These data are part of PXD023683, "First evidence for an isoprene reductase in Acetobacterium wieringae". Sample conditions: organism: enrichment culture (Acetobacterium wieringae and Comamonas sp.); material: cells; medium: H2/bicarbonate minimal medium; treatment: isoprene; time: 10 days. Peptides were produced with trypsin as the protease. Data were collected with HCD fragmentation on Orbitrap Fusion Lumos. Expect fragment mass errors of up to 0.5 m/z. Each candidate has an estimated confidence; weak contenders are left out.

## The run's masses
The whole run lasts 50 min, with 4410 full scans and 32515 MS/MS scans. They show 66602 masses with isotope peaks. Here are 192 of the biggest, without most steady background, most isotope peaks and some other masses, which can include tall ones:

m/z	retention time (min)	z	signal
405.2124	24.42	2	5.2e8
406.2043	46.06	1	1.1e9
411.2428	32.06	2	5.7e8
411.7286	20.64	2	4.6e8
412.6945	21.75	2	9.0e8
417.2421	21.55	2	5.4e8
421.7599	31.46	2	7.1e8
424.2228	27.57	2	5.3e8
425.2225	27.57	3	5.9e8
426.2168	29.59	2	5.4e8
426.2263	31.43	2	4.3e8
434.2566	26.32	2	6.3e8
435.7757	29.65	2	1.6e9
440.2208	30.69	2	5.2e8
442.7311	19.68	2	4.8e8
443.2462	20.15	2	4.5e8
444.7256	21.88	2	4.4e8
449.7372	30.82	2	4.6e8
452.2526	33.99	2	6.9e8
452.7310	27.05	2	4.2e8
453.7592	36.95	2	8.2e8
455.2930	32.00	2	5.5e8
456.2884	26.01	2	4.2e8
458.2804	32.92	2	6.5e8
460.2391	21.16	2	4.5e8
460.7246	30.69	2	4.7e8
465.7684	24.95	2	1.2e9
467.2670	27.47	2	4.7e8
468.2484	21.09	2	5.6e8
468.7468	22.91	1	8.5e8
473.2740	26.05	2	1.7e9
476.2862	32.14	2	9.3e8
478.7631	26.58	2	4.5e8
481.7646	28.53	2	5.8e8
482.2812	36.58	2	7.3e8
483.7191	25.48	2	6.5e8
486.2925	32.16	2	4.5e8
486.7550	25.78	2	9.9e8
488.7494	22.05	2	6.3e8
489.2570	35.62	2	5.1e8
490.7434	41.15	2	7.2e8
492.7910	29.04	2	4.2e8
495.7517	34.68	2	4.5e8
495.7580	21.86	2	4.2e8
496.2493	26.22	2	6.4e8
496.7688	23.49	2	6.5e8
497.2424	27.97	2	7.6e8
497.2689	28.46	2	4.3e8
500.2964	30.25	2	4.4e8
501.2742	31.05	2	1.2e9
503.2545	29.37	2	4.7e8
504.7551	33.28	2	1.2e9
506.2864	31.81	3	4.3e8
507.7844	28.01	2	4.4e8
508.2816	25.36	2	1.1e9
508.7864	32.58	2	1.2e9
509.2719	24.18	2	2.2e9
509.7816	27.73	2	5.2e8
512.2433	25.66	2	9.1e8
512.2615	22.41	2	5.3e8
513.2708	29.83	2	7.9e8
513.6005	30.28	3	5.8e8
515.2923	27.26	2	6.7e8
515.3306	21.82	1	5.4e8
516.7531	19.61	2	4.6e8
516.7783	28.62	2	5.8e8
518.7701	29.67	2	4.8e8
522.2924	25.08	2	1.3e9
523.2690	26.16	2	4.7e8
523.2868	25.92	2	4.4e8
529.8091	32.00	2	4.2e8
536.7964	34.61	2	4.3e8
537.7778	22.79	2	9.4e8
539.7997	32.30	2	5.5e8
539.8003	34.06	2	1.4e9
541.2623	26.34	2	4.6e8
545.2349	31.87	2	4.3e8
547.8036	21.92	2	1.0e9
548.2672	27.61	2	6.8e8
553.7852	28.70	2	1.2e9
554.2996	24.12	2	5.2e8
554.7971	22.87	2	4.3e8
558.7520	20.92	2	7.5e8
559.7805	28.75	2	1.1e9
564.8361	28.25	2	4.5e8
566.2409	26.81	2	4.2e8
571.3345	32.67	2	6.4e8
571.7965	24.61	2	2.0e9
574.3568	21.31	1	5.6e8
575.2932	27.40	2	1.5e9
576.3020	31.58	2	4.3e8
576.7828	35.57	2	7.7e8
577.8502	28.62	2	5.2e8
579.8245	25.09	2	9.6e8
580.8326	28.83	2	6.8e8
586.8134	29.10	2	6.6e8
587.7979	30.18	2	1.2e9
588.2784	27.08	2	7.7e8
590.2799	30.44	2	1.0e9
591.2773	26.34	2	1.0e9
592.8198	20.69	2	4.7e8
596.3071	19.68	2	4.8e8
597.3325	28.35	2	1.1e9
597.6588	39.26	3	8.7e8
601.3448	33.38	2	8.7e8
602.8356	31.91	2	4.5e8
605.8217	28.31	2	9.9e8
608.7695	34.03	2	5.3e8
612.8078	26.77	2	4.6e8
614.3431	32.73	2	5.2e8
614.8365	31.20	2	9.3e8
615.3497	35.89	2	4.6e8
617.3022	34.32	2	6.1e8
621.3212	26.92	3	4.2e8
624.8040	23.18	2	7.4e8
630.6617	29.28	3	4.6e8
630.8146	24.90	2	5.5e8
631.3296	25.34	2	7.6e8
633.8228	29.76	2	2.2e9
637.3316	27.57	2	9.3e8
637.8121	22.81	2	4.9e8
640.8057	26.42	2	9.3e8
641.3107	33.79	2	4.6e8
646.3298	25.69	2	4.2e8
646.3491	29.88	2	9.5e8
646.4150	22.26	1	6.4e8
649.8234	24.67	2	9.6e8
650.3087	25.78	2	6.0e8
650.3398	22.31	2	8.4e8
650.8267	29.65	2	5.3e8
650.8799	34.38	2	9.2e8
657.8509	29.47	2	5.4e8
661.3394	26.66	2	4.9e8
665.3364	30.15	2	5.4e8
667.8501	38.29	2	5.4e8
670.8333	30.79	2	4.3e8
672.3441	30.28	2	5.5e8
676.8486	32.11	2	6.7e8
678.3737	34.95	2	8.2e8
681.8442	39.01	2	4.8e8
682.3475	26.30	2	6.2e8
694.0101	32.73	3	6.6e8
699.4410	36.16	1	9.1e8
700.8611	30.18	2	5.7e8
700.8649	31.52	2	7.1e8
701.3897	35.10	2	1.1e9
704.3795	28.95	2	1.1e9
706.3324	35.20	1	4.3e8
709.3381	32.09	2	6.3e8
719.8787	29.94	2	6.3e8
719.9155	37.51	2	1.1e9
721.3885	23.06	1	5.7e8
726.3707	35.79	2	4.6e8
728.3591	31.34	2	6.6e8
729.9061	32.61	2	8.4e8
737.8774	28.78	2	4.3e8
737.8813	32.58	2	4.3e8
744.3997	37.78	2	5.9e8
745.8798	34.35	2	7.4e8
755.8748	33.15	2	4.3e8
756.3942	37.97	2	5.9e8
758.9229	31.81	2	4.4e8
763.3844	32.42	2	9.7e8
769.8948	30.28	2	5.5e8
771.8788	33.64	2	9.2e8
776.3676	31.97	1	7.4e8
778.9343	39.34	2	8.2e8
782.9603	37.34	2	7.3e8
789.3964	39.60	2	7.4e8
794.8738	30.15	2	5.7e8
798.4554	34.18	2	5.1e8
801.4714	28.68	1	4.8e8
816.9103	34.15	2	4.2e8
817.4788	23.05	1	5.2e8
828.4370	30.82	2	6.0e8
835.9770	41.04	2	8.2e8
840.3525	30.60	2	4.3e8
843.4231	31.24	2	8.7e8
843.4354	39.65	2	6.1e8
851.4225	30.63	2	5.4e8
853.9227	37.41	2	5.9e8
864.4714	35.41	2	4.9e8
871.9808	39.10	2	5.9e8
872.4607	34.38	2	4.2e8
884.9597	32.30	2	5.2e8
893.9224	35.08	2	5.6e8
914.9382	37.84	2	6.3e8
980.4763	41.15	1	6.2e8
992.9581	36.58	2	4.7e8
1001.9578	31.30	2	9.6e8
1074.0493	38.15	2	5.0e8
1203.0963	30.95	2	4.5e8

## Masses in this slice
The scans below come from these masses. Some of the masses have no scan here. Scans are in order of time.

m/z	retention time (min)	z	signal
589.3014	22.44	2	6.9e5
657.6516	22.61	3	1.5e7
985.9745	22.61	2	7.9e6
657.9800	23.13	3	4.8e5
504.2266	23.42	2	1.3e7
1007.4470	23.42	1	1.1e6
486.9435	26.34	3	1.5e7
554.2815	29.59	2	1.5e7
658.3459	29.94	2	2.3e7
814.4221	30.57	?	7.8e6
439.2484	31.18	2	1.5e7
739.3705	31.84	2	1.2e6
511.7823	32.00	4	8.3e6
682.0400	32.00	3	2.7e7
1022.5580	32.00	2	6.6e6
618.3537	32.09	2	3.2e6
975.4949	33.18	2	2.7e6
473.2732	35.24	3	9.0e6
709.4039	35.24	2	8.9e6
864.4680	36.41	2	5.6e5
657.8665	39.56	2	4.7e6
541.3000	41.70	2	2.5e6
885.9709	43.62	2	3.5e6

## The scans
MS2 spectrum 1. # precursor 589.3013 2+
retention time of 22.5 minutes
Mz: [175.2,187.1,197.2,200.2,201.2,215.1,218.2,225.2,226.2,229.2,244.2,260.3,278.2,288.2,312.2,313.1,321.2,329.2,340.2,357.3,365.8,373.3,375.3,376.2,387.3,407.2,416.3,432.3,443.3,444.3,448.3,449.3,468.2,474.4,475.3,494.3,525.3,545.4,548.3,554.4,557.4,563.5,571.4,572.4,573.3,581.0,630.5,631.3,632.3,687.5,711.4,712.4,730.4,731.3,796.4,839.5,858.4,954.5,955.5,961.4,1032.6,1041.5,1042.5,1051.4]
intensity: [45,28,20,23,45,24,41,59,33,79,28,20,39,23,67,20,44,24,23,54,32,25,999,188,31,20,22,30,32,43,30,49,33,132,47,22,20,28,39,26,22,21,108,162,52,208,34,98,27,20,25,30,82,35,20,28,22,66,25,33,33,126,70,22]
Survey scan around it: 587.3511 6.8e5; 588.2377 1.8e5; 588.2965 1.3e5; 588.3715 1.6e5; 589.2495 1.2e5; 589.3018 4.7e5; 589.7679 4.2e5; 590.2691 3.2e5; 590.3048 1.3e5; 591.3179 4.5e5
Annotated peaks: no ion series assigned
Ranked matches: unknown

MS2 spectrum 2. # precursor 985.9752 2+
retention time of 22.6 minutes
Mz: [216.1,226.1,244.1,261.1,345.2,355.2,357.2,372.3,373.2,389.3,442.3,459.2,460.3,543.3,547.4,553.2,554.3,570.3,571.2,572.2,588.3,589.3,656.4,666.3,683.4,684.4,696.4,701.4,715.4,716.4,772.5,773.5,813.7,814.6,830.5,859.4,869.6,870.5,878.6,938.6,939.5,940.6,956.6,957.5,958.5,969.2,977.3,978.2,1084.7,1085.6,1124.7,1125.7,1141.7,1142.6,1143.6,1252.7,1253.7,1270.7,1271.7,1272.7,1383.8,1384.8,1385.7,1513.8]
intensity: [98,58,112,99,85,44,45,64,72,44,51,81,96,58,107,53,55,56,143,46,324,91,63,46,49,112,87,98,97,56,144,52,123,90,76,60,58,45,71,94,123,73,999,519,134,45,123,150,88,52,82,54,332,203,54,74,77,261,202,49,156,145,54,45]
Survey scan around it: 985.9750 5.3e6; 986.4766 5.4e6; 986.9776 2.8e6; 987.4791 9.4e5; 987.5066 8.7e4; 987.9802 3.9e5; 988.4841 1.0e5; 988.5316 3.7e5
Annotated peaks:
261.1: y2 +NK
389.3: y3 +Q
460.3: y4 +A
547.4: y5 +S
715.4: y7 +PA
772.5: y8 +G
956.6: y10 +PS
1084.7: y11 +K
1141.7: y12 +G
1270.7: y13 +E
1383.8: y14 +I
878.6: y17^2 +ENE
216.1: b2 +TN
345.2: b3 +E
459.2: b4 +N
588.3: b5 +E
701.4: b6 +I
830.5: b7 +E
244.1: y2-NH3
372.3: y3-NH3
938.6: y10-H2O
939.5: y10-NH3
1124.7: y12-NH3
1252.7: y13-H2O
1253.7: y13-NH3
570.3: b5-H2O
571.2: b5-NH3
684.4: b6-NH3
977.3: prec-H2O^2
572.2: b5-NH3 isotope
589.3: b5 isotope
716.4: y7 isotope
773.5: y8 isotope
940.6: y10-NH3 isotope
957.5: y10 isotope
1085.6: y11 isotope
1125.7: y12-NH3 isotope
1142.6: y12 isotope
1271.7: y13 isotope
1384.8: y14 isotope
Ranked matches:
#1 TNENEIEGKPSGPASAQNK (confidence 0.99)

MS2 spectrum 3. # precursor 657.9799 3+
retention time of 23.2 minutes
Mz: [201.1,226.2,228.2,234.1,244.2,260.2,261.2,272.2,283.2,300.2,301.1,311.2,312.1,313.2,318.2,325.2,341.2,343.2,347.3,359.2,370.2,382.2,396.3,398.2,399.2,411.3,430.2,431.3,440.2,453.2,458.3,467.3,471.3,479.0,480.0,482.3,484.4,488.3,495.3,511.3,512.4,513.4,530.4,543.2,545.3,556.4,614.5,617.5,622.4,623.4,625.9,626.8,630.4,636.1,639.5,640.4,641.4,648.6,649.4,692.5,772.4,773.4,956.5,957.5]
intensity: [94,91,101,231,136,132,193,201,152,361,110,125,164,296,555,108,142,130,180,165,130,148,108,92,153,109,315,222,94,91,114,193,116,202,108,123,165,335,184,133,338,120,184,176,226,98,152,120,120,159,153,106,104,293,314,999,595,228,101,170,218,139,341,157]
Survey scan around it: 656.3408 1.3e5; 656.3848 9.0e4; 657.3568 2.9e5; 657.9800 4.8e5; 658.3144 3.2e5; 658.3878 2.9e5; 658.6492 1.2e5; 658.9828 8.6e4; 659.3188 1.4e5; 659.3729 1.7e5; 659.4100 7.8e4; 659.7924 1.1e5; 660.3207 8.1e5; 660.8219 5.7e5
Annotated peaks: no ion series assigned
Ranked matches: no peptide assigned

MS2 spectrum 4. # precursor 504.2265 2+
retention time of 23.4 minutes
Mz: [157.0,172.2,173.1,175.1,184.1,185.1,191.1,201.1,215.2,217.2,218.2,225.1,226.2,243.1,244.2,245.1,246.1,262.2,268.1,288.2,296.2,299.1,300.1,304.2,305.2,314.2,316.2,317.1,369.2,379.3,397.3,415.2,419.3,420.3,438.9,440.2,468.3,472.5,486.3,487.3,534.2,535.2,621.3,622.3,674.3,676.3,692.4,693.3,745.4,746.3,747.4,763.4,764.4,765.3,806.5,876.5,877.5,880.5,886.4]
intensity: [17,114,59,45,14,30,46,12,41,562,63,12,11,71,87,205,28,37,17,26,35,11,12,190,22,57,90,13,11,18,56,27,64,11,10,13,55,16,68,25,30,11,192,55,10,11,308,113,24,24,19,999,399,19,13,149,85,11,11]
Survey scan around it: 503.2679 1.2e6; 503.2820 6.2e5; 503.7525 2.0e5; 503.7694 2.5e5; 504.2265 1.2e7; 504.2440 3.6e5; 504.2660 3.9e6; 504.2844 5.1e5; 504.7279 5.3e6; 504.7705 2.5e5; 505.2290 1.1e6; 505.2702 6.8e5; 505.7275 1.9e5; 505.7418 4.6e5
Annotated peaks:
175.1: y1 +R
304.2: y2 +E
419.3: y3 +D
534.2: y4 +D
621.3: y5 +S
692.4: y6 +A
763.4: y7 +A
876.5: y8 +L
245.1: b2 +ML
316.2: b3 +A
745.4: y7-H2O
746.3: y7-NH3
217.2: a2
288.2: a3
420.3: y3 isotope
535.2: y4 isotope
622.3: y5 isotope
693.3: y6 isotope
764.4: y7 isotope
877.5: y8 isotope
Ranked matches:
#1 MLAASDDER (confidence 0.99)

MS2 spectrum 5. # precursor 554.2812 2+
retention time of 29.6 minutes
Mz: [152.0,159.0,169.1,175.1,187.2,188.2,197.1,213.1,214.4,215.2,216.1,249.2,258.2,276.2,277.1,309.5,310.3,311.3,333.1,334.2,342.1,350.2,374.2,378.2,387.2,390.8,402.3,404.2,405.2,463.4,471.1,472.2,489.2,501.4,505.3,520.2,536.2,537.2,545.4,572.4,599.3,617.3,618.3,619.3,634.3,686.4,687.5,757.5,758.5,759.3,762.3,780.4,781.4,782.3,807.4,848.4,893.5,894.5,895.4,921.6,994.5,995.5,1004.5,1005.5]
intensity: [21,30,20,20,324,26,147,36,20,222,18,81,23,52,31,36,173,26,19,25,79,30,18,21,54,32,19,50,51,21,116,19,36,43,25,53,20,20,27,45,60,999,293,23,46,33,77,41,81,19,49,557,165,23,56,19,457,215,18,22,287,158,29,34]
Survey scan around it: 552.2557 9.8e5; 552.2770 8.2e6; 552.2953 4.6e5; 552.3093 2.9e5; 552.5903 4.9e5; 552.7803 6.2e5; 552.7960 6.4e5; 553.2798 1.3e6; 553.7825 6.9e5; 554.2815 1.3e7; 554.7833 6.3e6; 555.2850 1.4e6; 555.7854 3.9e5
Annotated peaks:
276.2: y2 +EK
405.2: y3 +E
520.2: y4 +D
617.3: y5 +P
780.4: y6 +Y
390.8: y6^2
893.5: y7 +L
994.5: y8 +T
215.2: b2 +IT
258.2: y2-H2O
387.2: y3-H2O
599.3: y5-H2O
762.3: y6-H2O
197.1: b2-H2O
310.3: b3-H2O
187.2: a2
463.4: a4
545.4: prec-H2O^2
618.3: y5 isotope
781.4: y6 isotope
894.5: y7 isotope
995.5: y8 isotope
Ranked matches:
#1 ITLYPDEEK (confidence 0.99)

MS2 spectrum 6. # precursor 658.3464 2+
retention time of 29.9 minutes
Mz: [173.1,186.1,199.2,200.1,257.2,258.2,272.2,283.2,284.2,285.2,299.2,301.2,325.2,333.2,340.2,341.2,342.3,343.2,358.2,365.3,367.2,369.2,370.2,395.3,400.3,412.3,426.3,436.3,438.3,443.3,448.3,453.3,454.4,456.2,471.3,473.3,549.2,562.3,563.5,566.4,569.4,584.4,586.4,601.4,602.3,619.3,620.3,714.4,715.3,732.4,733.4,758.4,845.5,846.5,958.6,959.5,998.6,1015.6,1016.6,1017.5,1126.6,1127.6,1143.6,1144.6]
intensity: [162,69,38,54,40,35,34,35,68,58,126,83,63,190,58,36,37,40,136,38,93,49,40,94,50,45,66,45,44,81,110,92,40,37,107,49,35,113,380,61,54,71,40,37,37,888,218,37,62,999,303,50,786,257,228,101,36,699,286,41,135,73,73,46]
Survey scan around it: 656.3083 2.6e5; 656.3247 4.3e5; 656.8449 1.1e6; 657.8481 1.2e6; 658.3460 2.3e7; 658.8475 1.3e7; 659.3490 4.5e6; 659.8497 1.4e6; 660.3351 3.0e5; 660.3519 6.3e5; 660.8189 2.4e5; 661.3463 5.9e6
Annotated peaks:
333.2: y3 +GEK
448.3: y4 +D
562.3: y5 +N
619.3: y6 +G
732.4: y7 +L
845.5: y8 +I
958.6: y9 +L
1015.6: y10 +G
1143.6: y11 +Q
173.1: b2 +TA
301.2: b3 +Q
358.2: b4 +G
471.3: b5 +L
584.4: b6 +I
601.4: y6-H2O
602.3: y6-NH3
714.4: y7-H2O
715.3: y7-NH3
998.6: y10-NH3
1126.6: y11-NH3
563.5: y11-H2O^2
283.2: b3-H2O
284.2: b3-NH3
340.2: b4-H2O
453.3: b5-H2O
566.4: b6-H2O
443.3: a5
620.3: y6 isotope
733.4: y7 isotope
846.5: y8 isotope
959.5: y9 isotope
1016.6: y10 isotope
1127.6: y11-NH3 isotope
1144.6: y11 isotope
Ranked matches:
#1 TAQGLILGNDGEK (confidence 0.99)

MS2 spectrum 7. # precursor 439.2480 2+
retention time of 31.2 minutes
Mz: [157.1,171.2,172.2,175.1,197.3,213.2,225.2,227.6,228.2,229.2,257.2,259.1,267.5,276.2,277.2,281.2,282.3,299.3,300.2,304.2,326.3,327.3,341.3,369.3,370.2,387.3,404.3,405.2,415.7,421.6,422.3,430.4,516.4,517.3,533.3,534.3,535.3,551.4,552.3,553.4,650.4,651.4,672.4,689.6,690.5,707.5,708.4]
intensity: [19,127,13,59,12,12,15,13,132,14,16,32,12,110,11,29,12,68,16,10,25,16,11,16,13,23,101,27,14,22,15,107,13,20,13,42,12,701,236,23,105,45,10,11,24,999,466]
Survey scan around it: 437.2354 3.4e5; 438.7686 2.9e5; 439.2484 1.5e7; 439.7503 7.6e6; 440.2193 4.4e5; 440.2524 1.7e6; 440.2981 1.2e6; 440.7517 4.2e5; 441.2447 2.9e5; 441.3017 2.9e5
Annotated peaks:
175.1: y1 +R
276.2: y2 +T
404.3: y3 +Q
551.4: y4 +F
650.4: y5 +V
707.5: y6 +G
171.2: b2 +GL
228.2: b3 +G
259.1: y2-NH3
387.3: y3-NH3
534.3: y4-NH3
690.5: y6-NH3
299.3: a4
430.4: prec-H2O^2
405.2: y3 isotope
535.3: y4-NH3 isotope
552.3: y4 isotope
651.4: y5 isotope
708.4: y6 isotope
Ranked matches:
#1 GLGVFQTR (confidence 0.99)

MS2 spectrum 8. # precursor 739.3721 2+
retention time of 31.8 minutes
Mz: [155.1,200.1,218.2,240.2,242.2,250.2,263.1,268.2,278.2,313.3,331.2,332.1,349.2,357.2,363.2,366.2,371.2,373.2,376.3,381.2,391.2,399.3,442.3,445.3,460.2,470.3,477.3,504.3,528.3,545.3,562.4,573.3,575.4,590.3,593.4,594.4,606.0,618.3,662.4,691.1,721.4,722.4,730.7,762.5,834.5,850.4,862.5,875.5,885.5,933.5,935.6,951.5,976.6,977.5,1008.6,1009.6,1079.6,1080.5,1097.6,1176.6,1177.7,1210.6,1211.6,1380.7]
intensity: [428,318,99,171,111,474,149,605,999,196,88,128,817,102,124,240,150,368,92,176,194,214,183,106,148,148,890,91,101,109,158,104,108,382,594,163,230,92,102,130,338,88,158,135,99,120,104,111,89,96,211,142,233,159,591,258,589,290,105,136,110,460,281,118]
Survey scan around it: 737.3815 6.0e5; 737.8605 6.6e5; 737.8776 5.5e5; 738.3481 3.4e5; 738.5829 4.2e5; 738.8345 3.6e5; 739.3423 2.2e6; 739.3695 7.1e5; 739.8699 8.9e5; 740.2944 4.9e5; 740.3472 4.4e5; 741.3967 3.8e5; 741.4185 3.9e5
Annotated peaks:
218.2: y2 +AK
593.4: y5 +PDY
721.4: y6 +K
850.4: y7 +E
951.5: y8 +T
1008.6: y9 +G
1079.6: y10 +A
1210.6: y11 +M
606.0: y11^2
662.4: y12^2 +I
1380.7: y13 +G
691.1: y13^2
155.1: b2 +PG
268.2: b3 +I
399.3: b4 +M
470.3: b5 +A
885.5: b9
1097.6: b11 +PD
200.1: y2-H2O
363.2: y3-H2O
575.4: y5-H2O
250.2: b3-H2O
240.2: a3
371.2: a4
442.3: a5
381.2: y3 or b4-H2O
730.7: prec-H2O^2
594.4: y5 isotope
722.4: y6 isotope
1009.6: y9 isotope
1211.6: y11 isotope
Ranked matches:
#1 PGIMAGTEKPDYAK (confidence 0.99)

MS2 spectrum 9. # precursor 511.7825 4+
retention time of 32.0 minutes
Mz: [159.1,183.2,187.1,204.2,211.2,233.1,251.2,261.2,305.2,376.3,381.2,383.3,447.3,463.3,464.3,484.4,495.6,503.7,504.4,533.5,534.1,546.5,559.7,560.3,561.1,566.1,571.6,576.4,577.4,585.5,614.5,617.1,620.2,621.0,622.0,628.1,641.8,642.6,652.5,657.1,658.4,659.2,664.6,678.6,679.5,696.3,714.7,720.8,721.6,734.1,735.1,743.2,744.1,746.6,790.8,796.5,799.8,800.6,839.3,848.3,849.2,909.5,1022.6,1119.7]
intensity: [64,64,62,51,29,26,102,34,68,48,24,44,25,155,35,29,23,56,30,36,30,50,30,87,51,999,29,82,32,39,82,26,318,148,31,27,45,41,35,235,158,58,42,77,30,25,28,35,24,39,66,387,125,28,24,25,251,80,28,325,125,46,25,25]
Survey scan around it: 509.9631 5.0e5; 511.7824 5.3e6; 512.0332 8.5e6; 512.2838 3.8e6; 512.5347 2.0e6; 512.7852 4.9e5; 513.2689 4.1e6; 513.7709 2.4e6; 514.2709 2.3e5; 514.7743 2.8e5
Annotated peaks:
204.2: y2 +GK
305.2: y3 +T
376.3: y4 +A
463.3: y5 +S
576.4: y6 +L
657.1: y12^2
714.7: y13^2 +D
743.2: y14^2 +G
799.8: y15^2 +I
848.3: y16^2 +P
566.1: y16^3
620.2: y17^3 +Y
447.3: b4
560.3: b5 +I
678.6: b12^2
735.1: b13^2 +I
159.1: a2
464.3: y5 isotope
577.4: y6 isotope
Ranked matches:
#1 ADYPIGDKRPELILSATGK (confidence 0.99)

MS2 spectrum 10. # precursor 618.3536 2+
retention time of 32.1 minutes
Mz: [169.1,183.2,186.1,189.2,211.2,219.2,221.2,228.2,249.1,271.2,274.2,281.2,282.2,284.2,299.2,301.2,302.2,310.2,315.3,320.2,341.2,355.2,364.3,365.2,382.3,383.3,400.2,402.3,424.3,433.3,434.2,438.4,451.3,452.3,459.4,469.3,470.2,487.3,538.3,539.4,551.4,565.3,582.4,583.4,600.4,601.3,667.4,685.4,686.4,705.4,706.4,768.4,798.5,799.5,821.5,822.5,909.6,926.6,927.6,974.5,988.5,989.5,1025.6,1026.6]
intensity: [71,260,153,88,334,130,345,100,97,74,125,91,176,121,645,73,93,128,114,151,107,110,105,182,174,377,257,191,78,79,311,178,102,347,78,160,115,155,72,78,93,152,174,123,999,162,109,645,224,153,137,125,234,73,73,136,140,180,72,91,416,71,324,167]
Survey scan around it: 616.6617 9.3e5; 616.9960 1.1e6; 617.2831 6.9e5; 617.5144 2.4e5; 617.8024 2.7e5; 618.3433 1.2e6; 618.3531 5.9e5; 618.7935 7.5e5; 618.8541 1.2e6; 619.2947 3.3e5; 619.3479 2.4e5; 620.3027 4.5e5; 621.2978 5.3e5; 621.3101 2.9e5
Annotated peaks:
315.3: y3 +PAK
402.3: y4 +S
685.4: y7 +PAD
798.5: y8 +L
926.6: y9 +Q
1025.6: y10 +V
211.2: b2 +PL
310.2: b3 +V
438.4: b4 +Q
551.4: b5 +L
667.4: y7-H2O
183.2: a2
686.4: y7 isotope
799.5: y8 isotope
927.6: y9 isotope
1026.6: y10 isotope
Ranked matches:
#1 PLVQLPADSPAK (confidence 0.99)

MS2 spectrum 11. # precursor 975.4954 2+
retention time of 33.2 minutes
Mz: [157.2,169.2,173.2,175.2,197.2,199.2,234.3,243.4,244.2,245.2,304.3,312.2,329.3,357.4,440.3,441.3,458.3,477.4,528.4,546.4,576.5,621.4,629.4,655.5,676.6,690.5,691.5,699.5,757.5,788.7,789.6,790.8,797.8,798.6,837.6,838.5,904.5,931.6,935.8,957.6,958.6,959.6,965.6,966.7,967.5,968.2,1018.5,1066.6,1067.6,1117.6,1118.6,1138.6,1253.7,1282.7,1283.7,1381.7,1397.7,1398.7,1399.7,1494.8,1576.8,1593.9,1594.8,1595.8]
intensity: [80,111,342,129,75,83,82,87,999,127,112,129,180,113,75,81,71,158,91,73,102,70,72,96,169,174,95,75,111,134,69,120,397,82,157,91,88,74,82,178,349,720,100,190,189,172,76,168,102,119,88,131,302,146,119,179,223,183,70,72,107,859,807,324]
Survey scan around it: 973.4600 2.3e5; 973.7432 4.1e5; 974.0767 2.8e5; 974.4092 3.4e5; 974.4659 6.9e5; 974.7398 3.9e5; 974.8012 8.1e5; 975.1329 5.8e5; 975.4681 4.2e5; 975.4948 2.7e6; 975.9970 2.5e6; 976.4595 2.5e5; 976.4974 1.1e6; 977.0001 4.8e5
Annotated peaks:
234.3: y2 +SK
477.4: y5 +GSV
576.5: y6 +V
690.5: y7 +N
837.6: y8 +F
965.6: y9 +Q
1066.6: y10 +T
1282.7: y12 +SE
1397.7: y13 +D
699.5: y13^2
1593.9: y15 +PV
797.8: y15^2
173.2: b2 +TA
244.2: b3 +A
357.4: b4 +I
1576.8: y15-NH3
329.3: a4
957.6: a10
966.7: prec-H2O^2
691.5: y7 isotope
838.5: y8 isotope
1067.6: y10 isotope
1283.7: y12 isotope
1398.7: y13 isotope
1594.8: y15 isotope
Ranked matches:
#1 TAAIPVDSETQFNVGSVSK (confidence 0.99)

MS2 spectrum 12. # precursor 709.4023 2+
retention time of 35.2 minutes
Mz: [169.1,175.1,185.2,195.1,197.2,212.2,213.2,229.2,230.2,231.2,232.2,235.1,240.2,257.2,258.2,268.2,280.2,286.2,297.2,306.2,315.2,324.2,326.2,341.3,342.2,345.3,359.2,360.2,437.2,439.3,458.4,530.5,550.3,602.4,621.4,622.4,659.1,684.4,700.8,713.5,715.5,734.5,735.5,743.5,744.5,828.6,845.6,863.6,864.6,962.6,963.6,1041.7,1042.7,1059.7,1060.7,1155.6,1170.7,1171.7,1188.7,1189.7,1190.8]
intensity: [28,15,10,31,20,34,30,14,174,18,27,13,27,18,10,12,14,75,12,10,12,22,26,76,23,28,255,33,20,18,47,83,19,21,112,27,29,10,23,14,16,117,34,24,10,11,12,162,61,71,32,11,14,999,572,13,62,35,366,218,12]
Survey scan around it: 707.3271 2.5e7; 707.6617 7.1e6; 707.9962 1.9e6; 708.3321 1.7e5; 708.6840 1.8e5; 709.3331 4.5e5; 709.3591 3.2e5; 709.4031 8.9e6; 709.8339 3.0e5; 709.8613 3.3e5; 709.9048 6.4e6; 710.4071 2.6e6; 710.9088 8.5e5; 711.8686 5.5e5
Annotated peaks:
175.1: y1 +R
232.2: y2 +G
345.3: y3 +L
458.4: y4 +L
621.4: y5 +Y
734.5: y6 +L
863.6: y7 +E
962.6: y8 +V
1059.7: y9 +P
530.5: y9^2
1188.7: y10 +E
659.1: y11^2 +K
230.2: b2 +TK
359.2: b3 +E
684.4: b6 +PVE
1170.7: y10-H2O
212.2: b2-H2O
341.3: b3-H2O
360.2: b3 isotope
622.4: y5 isotope
735.5: y6 isotope
864.6: y7 isotope
963.6: y8 isotope
1060.7: y9 isotope
1189.7: y10 isotope
Ranked matches:
#1 TKEPVELYLLGR (confidence 0.90)

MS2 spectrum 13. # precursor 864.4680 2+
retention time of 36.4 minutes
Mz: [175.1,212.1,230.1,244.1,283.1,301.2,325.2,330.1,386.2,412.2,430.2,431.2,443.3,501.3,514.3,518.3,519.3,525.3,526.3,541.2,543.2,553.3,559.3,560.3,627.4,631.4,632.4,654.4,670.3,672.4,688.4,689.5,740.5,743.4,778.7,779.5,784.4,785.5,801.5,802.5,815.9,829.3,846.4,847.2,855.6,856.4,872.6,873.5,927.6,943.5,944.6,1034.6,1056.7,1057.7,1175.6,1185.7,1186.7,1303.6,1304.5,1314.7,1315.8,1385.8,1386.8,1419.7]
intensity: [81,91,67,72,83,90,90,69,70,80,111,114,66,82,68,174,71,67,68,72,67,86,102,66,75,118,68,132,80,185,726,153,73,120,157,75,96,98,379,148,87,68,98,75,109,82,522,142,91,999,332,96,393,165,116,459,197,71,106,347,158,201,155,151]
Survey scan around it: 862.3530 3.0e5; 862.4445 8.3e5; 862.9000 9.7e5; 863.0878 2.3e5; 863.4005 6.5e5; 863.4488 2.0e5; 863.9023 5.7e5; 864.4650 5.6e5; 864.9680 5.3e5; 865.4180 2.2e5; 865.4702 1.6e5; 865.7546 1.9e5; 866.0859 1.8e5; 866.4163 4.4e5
Annotated peaks:
175.1: y1 +R
518.3: y4 +TNQ
631.4: y5 +I
688.4: y6 +G
801.5: y7 +I
872.6: y8 +A
943.5: y9 +A
1056.7: y10 +I
1185.7: y11 +E
1314.7: y12 +E
1385.8: y13 +A
543.2: b6
672.4: b7 +E
785.5: b8 +I
927.6: b10 +AA
501.3: y4-NH3
670.3: y6-H2O
784.4: y7-NH3
325.2: b4-H2O
525.3: b6-H2O
526.3: b6-NH3
654.4: b7-H2O
386.2: a5
855.6: prec-H2O^2
519.3: y4 isotope
689.5: y6 isotope
802.5: y7 isotope
873.5: y8 isotope
944.6: y9 isotope
1057.7: y10 isotope
1186.7: y11 isotope
1315.8: y12 isotope
1386.8: y13 isotope
Ranked matches:
#1 IGATAEEIAAIGITNQR (confidence 0.99)

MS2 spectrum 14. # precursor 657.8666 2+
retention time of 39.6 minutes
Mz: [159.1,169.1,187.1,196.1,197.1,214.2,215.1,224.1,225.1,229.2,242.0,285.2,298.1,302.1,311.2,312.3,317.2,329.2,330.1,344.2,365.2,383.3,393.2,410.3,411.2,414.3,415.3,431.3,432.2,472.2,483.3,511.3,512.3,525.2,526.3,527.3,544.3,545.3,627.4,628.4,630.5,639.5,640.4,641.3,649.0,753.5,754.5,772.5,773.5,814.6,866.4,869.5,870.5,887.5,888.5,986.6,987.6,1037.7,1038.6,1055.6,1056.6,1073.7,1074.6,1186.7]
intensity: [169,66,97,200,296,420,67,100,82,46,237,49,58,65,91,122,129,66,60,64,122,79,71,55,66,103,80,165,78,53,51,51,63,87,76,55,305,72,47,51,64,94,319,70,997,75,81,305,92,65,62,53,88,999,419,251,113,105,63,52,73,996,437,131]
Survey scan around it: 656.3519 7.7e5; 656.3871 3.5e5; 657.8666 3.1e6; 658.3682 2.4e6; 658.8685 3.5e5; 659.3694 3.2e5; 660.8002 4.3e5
Annotated peaks:
317.2: y3 +GIK
431.3: y4 +N
544.3: y5 +L
772.5: y7 +DI
887.5: y8 +D
986.6: y9 +V
1073.7: y10 +S
1186.7: y11 +L
242.0: b2 +QL
329.2: b3 +S
414.3: y4-NH3
754.5: y7-H2O
869.5: y8-H2O
870.5: y8-NH3
1056.6: y10-NH3
224.1: b2-H2O
311.2: b3-H2O
312.3: b3-NH3
410.3: b4-H2O
411.2: b4-NH3
525.2: b5-H2O
753.5: b7-H2O
866.4: b8-H2O
1037.7: b10-H2O
214.2: a2
640.4: b6-H2O or y6-NH3
649.0: prec-H2O^2
545.3: y5 isotope
773.5: y7 isotope
888.5: y8 isotope
987.6: y9 isotope
1074.6: y10 isotope
Ranked matches:
#1 QLSVDDILNGIK (confidence 0.99)

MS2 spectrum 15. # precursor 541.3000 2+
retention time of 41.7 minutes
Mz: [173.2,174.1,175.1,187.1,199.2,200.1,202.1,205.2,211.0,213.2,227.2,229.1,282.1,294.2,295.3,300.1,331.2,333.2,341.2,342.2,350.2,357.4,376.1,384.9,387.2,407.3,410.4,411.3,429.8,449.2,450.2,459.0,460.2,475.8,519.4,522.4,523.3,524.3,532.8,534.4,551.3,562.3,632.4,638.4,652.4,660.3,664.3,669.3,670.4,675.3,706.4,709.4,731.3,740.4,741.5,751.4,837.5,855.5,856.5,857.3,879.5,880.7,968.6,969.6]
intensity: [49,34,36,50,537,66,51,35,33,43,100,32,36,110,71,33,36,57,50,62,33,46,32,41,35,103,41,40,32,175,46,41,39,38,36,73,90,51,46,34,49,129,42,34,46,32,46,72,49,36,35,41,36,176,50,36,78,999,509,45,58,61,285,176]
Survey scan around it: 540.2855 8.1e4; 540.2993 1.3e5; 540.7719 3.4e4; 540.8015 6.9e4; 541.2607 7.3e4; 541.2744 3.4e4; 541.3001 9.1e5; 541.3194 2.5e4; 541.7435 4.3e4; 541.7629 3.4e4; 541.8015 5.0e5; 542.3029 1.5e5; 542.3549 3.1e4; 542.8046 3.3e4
Annotated peaks:
294.2: y2 +FK
407.3: y3 +L
669.3: y5 +FD
740.4: y6 +A
855.5: y7 +D
968.6: y8 +I
227.2: b2 +II
342.2: b3 +D
675.3: b6 +AFD
652.4: y5-NH3
837.5: y7-H2O
199.2: a2
741.5: y6 isotope
856.5: y7 isotope
969.6: y8 isotope
Ranked matches:
#1 IIDAFDLFK (confidence 0.99)

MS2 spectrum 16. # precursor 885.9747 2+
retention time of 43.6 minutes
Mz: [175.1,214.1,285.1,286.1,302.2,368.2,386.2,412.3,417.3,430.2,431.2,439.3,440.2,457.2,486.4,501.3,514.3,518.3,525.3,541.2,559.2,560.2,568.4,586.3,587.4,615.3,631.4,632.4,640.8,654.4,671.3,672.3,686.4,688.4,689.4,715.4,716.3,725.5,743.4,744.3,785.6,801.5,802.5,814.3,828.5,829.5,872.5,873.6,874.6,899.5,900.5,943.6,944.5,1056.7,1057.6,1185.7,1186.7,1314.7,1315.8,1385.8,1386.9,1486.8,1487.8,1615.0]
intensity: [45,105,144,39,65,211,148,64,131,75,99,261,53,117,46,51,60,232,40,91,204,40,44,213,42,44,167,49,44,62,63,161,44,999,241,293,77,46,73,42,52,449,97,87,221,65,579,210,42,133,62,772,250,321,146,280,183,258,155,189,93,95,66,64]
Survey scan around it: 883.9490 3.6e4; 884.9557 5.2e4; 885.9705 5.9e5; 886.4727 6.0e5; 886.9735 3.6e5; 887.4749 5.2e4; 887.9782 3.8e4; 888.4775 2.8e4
Relative to scan 13, this peptide measures about 43.01 Da heavier. Shared peaks include scan 13's y6, y7, y8, y9, y10, y11, y12 and y13. Moved by the same mass: that scan's b6 to 586.3, b7 to 715.4, b8 to 828.5.
Annotated peaks:
175.1: y1 +R
417.3: y3 +NQ
518.3: y4 +T
631.4: y5 +I
688.4: y6 +G
801.5: y7 +I
872.5: y8 +A
943.6: y9 +A
1056.7: y10 +I
1185.7: y11 +E
1314.7: y12 +E
1385.8: y13 +A
1486.8: y14 +T
1615.0: y16 +GA
214.1: b2 +(+43.01)-IG
285.1: b3 +A
386.2: b4 +T
457.2: b5 +A
586.3: b6 +E
715.4: b7 +E
828.5: b8 +I
899.5: b9 +A
501.3: y4-NH3
671.3: y6-NH3
368.2: b4-H2O
439.3: b5-H2O
568.4: b6-H2O
587.4: b6 isotope
632.4: y5 isotope
689.4: y6 isotope
716.3: b7 isotope
802.5: y7 isotope
829.5: b8 isotope
873.6: y8 isotope
900.5: b9 isotope
944.5: y9 isotope
1057.6: y10 isotope
1186.7: y11 isotope
1315.8: y12 isotope
1386.9: y13 isotope
1487.8: y14 isotope
Ranked matches:
#1 (+43.01)-IGATAEEIAAIGITNQR (confidence 0.80)
#2 another sequence or form (confidence 0.20)

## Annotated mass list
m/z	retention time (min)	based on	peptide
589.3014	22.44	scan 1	unknown
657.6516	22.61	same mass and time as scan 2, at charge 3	TNENEIEGKPSGPASAQNK
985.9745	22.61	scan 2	TNENEIEGKPSGPASAQNK
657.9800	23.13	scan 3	unknown
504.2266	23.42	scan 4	MLAASDDER
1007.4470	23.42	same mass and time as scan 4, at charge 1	MLAASDDER
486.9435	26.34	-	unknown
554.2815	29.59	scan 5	ITLYPDEEK
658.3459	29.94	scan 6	TAQGLILGNDGEK
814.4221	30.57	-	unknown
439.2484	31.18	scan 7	GLGVFQTR
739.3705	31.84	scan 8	PGIMAGTEKPDYAK
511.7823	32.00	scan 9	ADYPIGDKRPELILSATGK
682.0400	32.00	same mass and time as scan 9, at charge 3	ADYPIGDKRPELILSATGK
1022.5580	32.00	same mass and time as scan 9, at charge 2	ADYPIGDKRPELILSATGK
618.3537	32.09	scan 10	PLVQLPADSPAK
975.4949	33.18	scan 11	TAAIPVDSETQFNVGSVSK
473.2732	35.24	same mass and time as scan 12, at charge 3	TKEPVELYLLGR
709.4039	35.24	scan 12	TKEPVELYLLGR
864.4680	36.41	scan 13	IGATAEEIAAIGITNQR
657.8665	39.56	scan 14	QLSVDDILNGIK
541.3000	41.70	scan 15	IIDAFDLFK
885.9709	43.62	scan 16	(+43.01)-IGATAEEIAAIGITNQR (uncertain)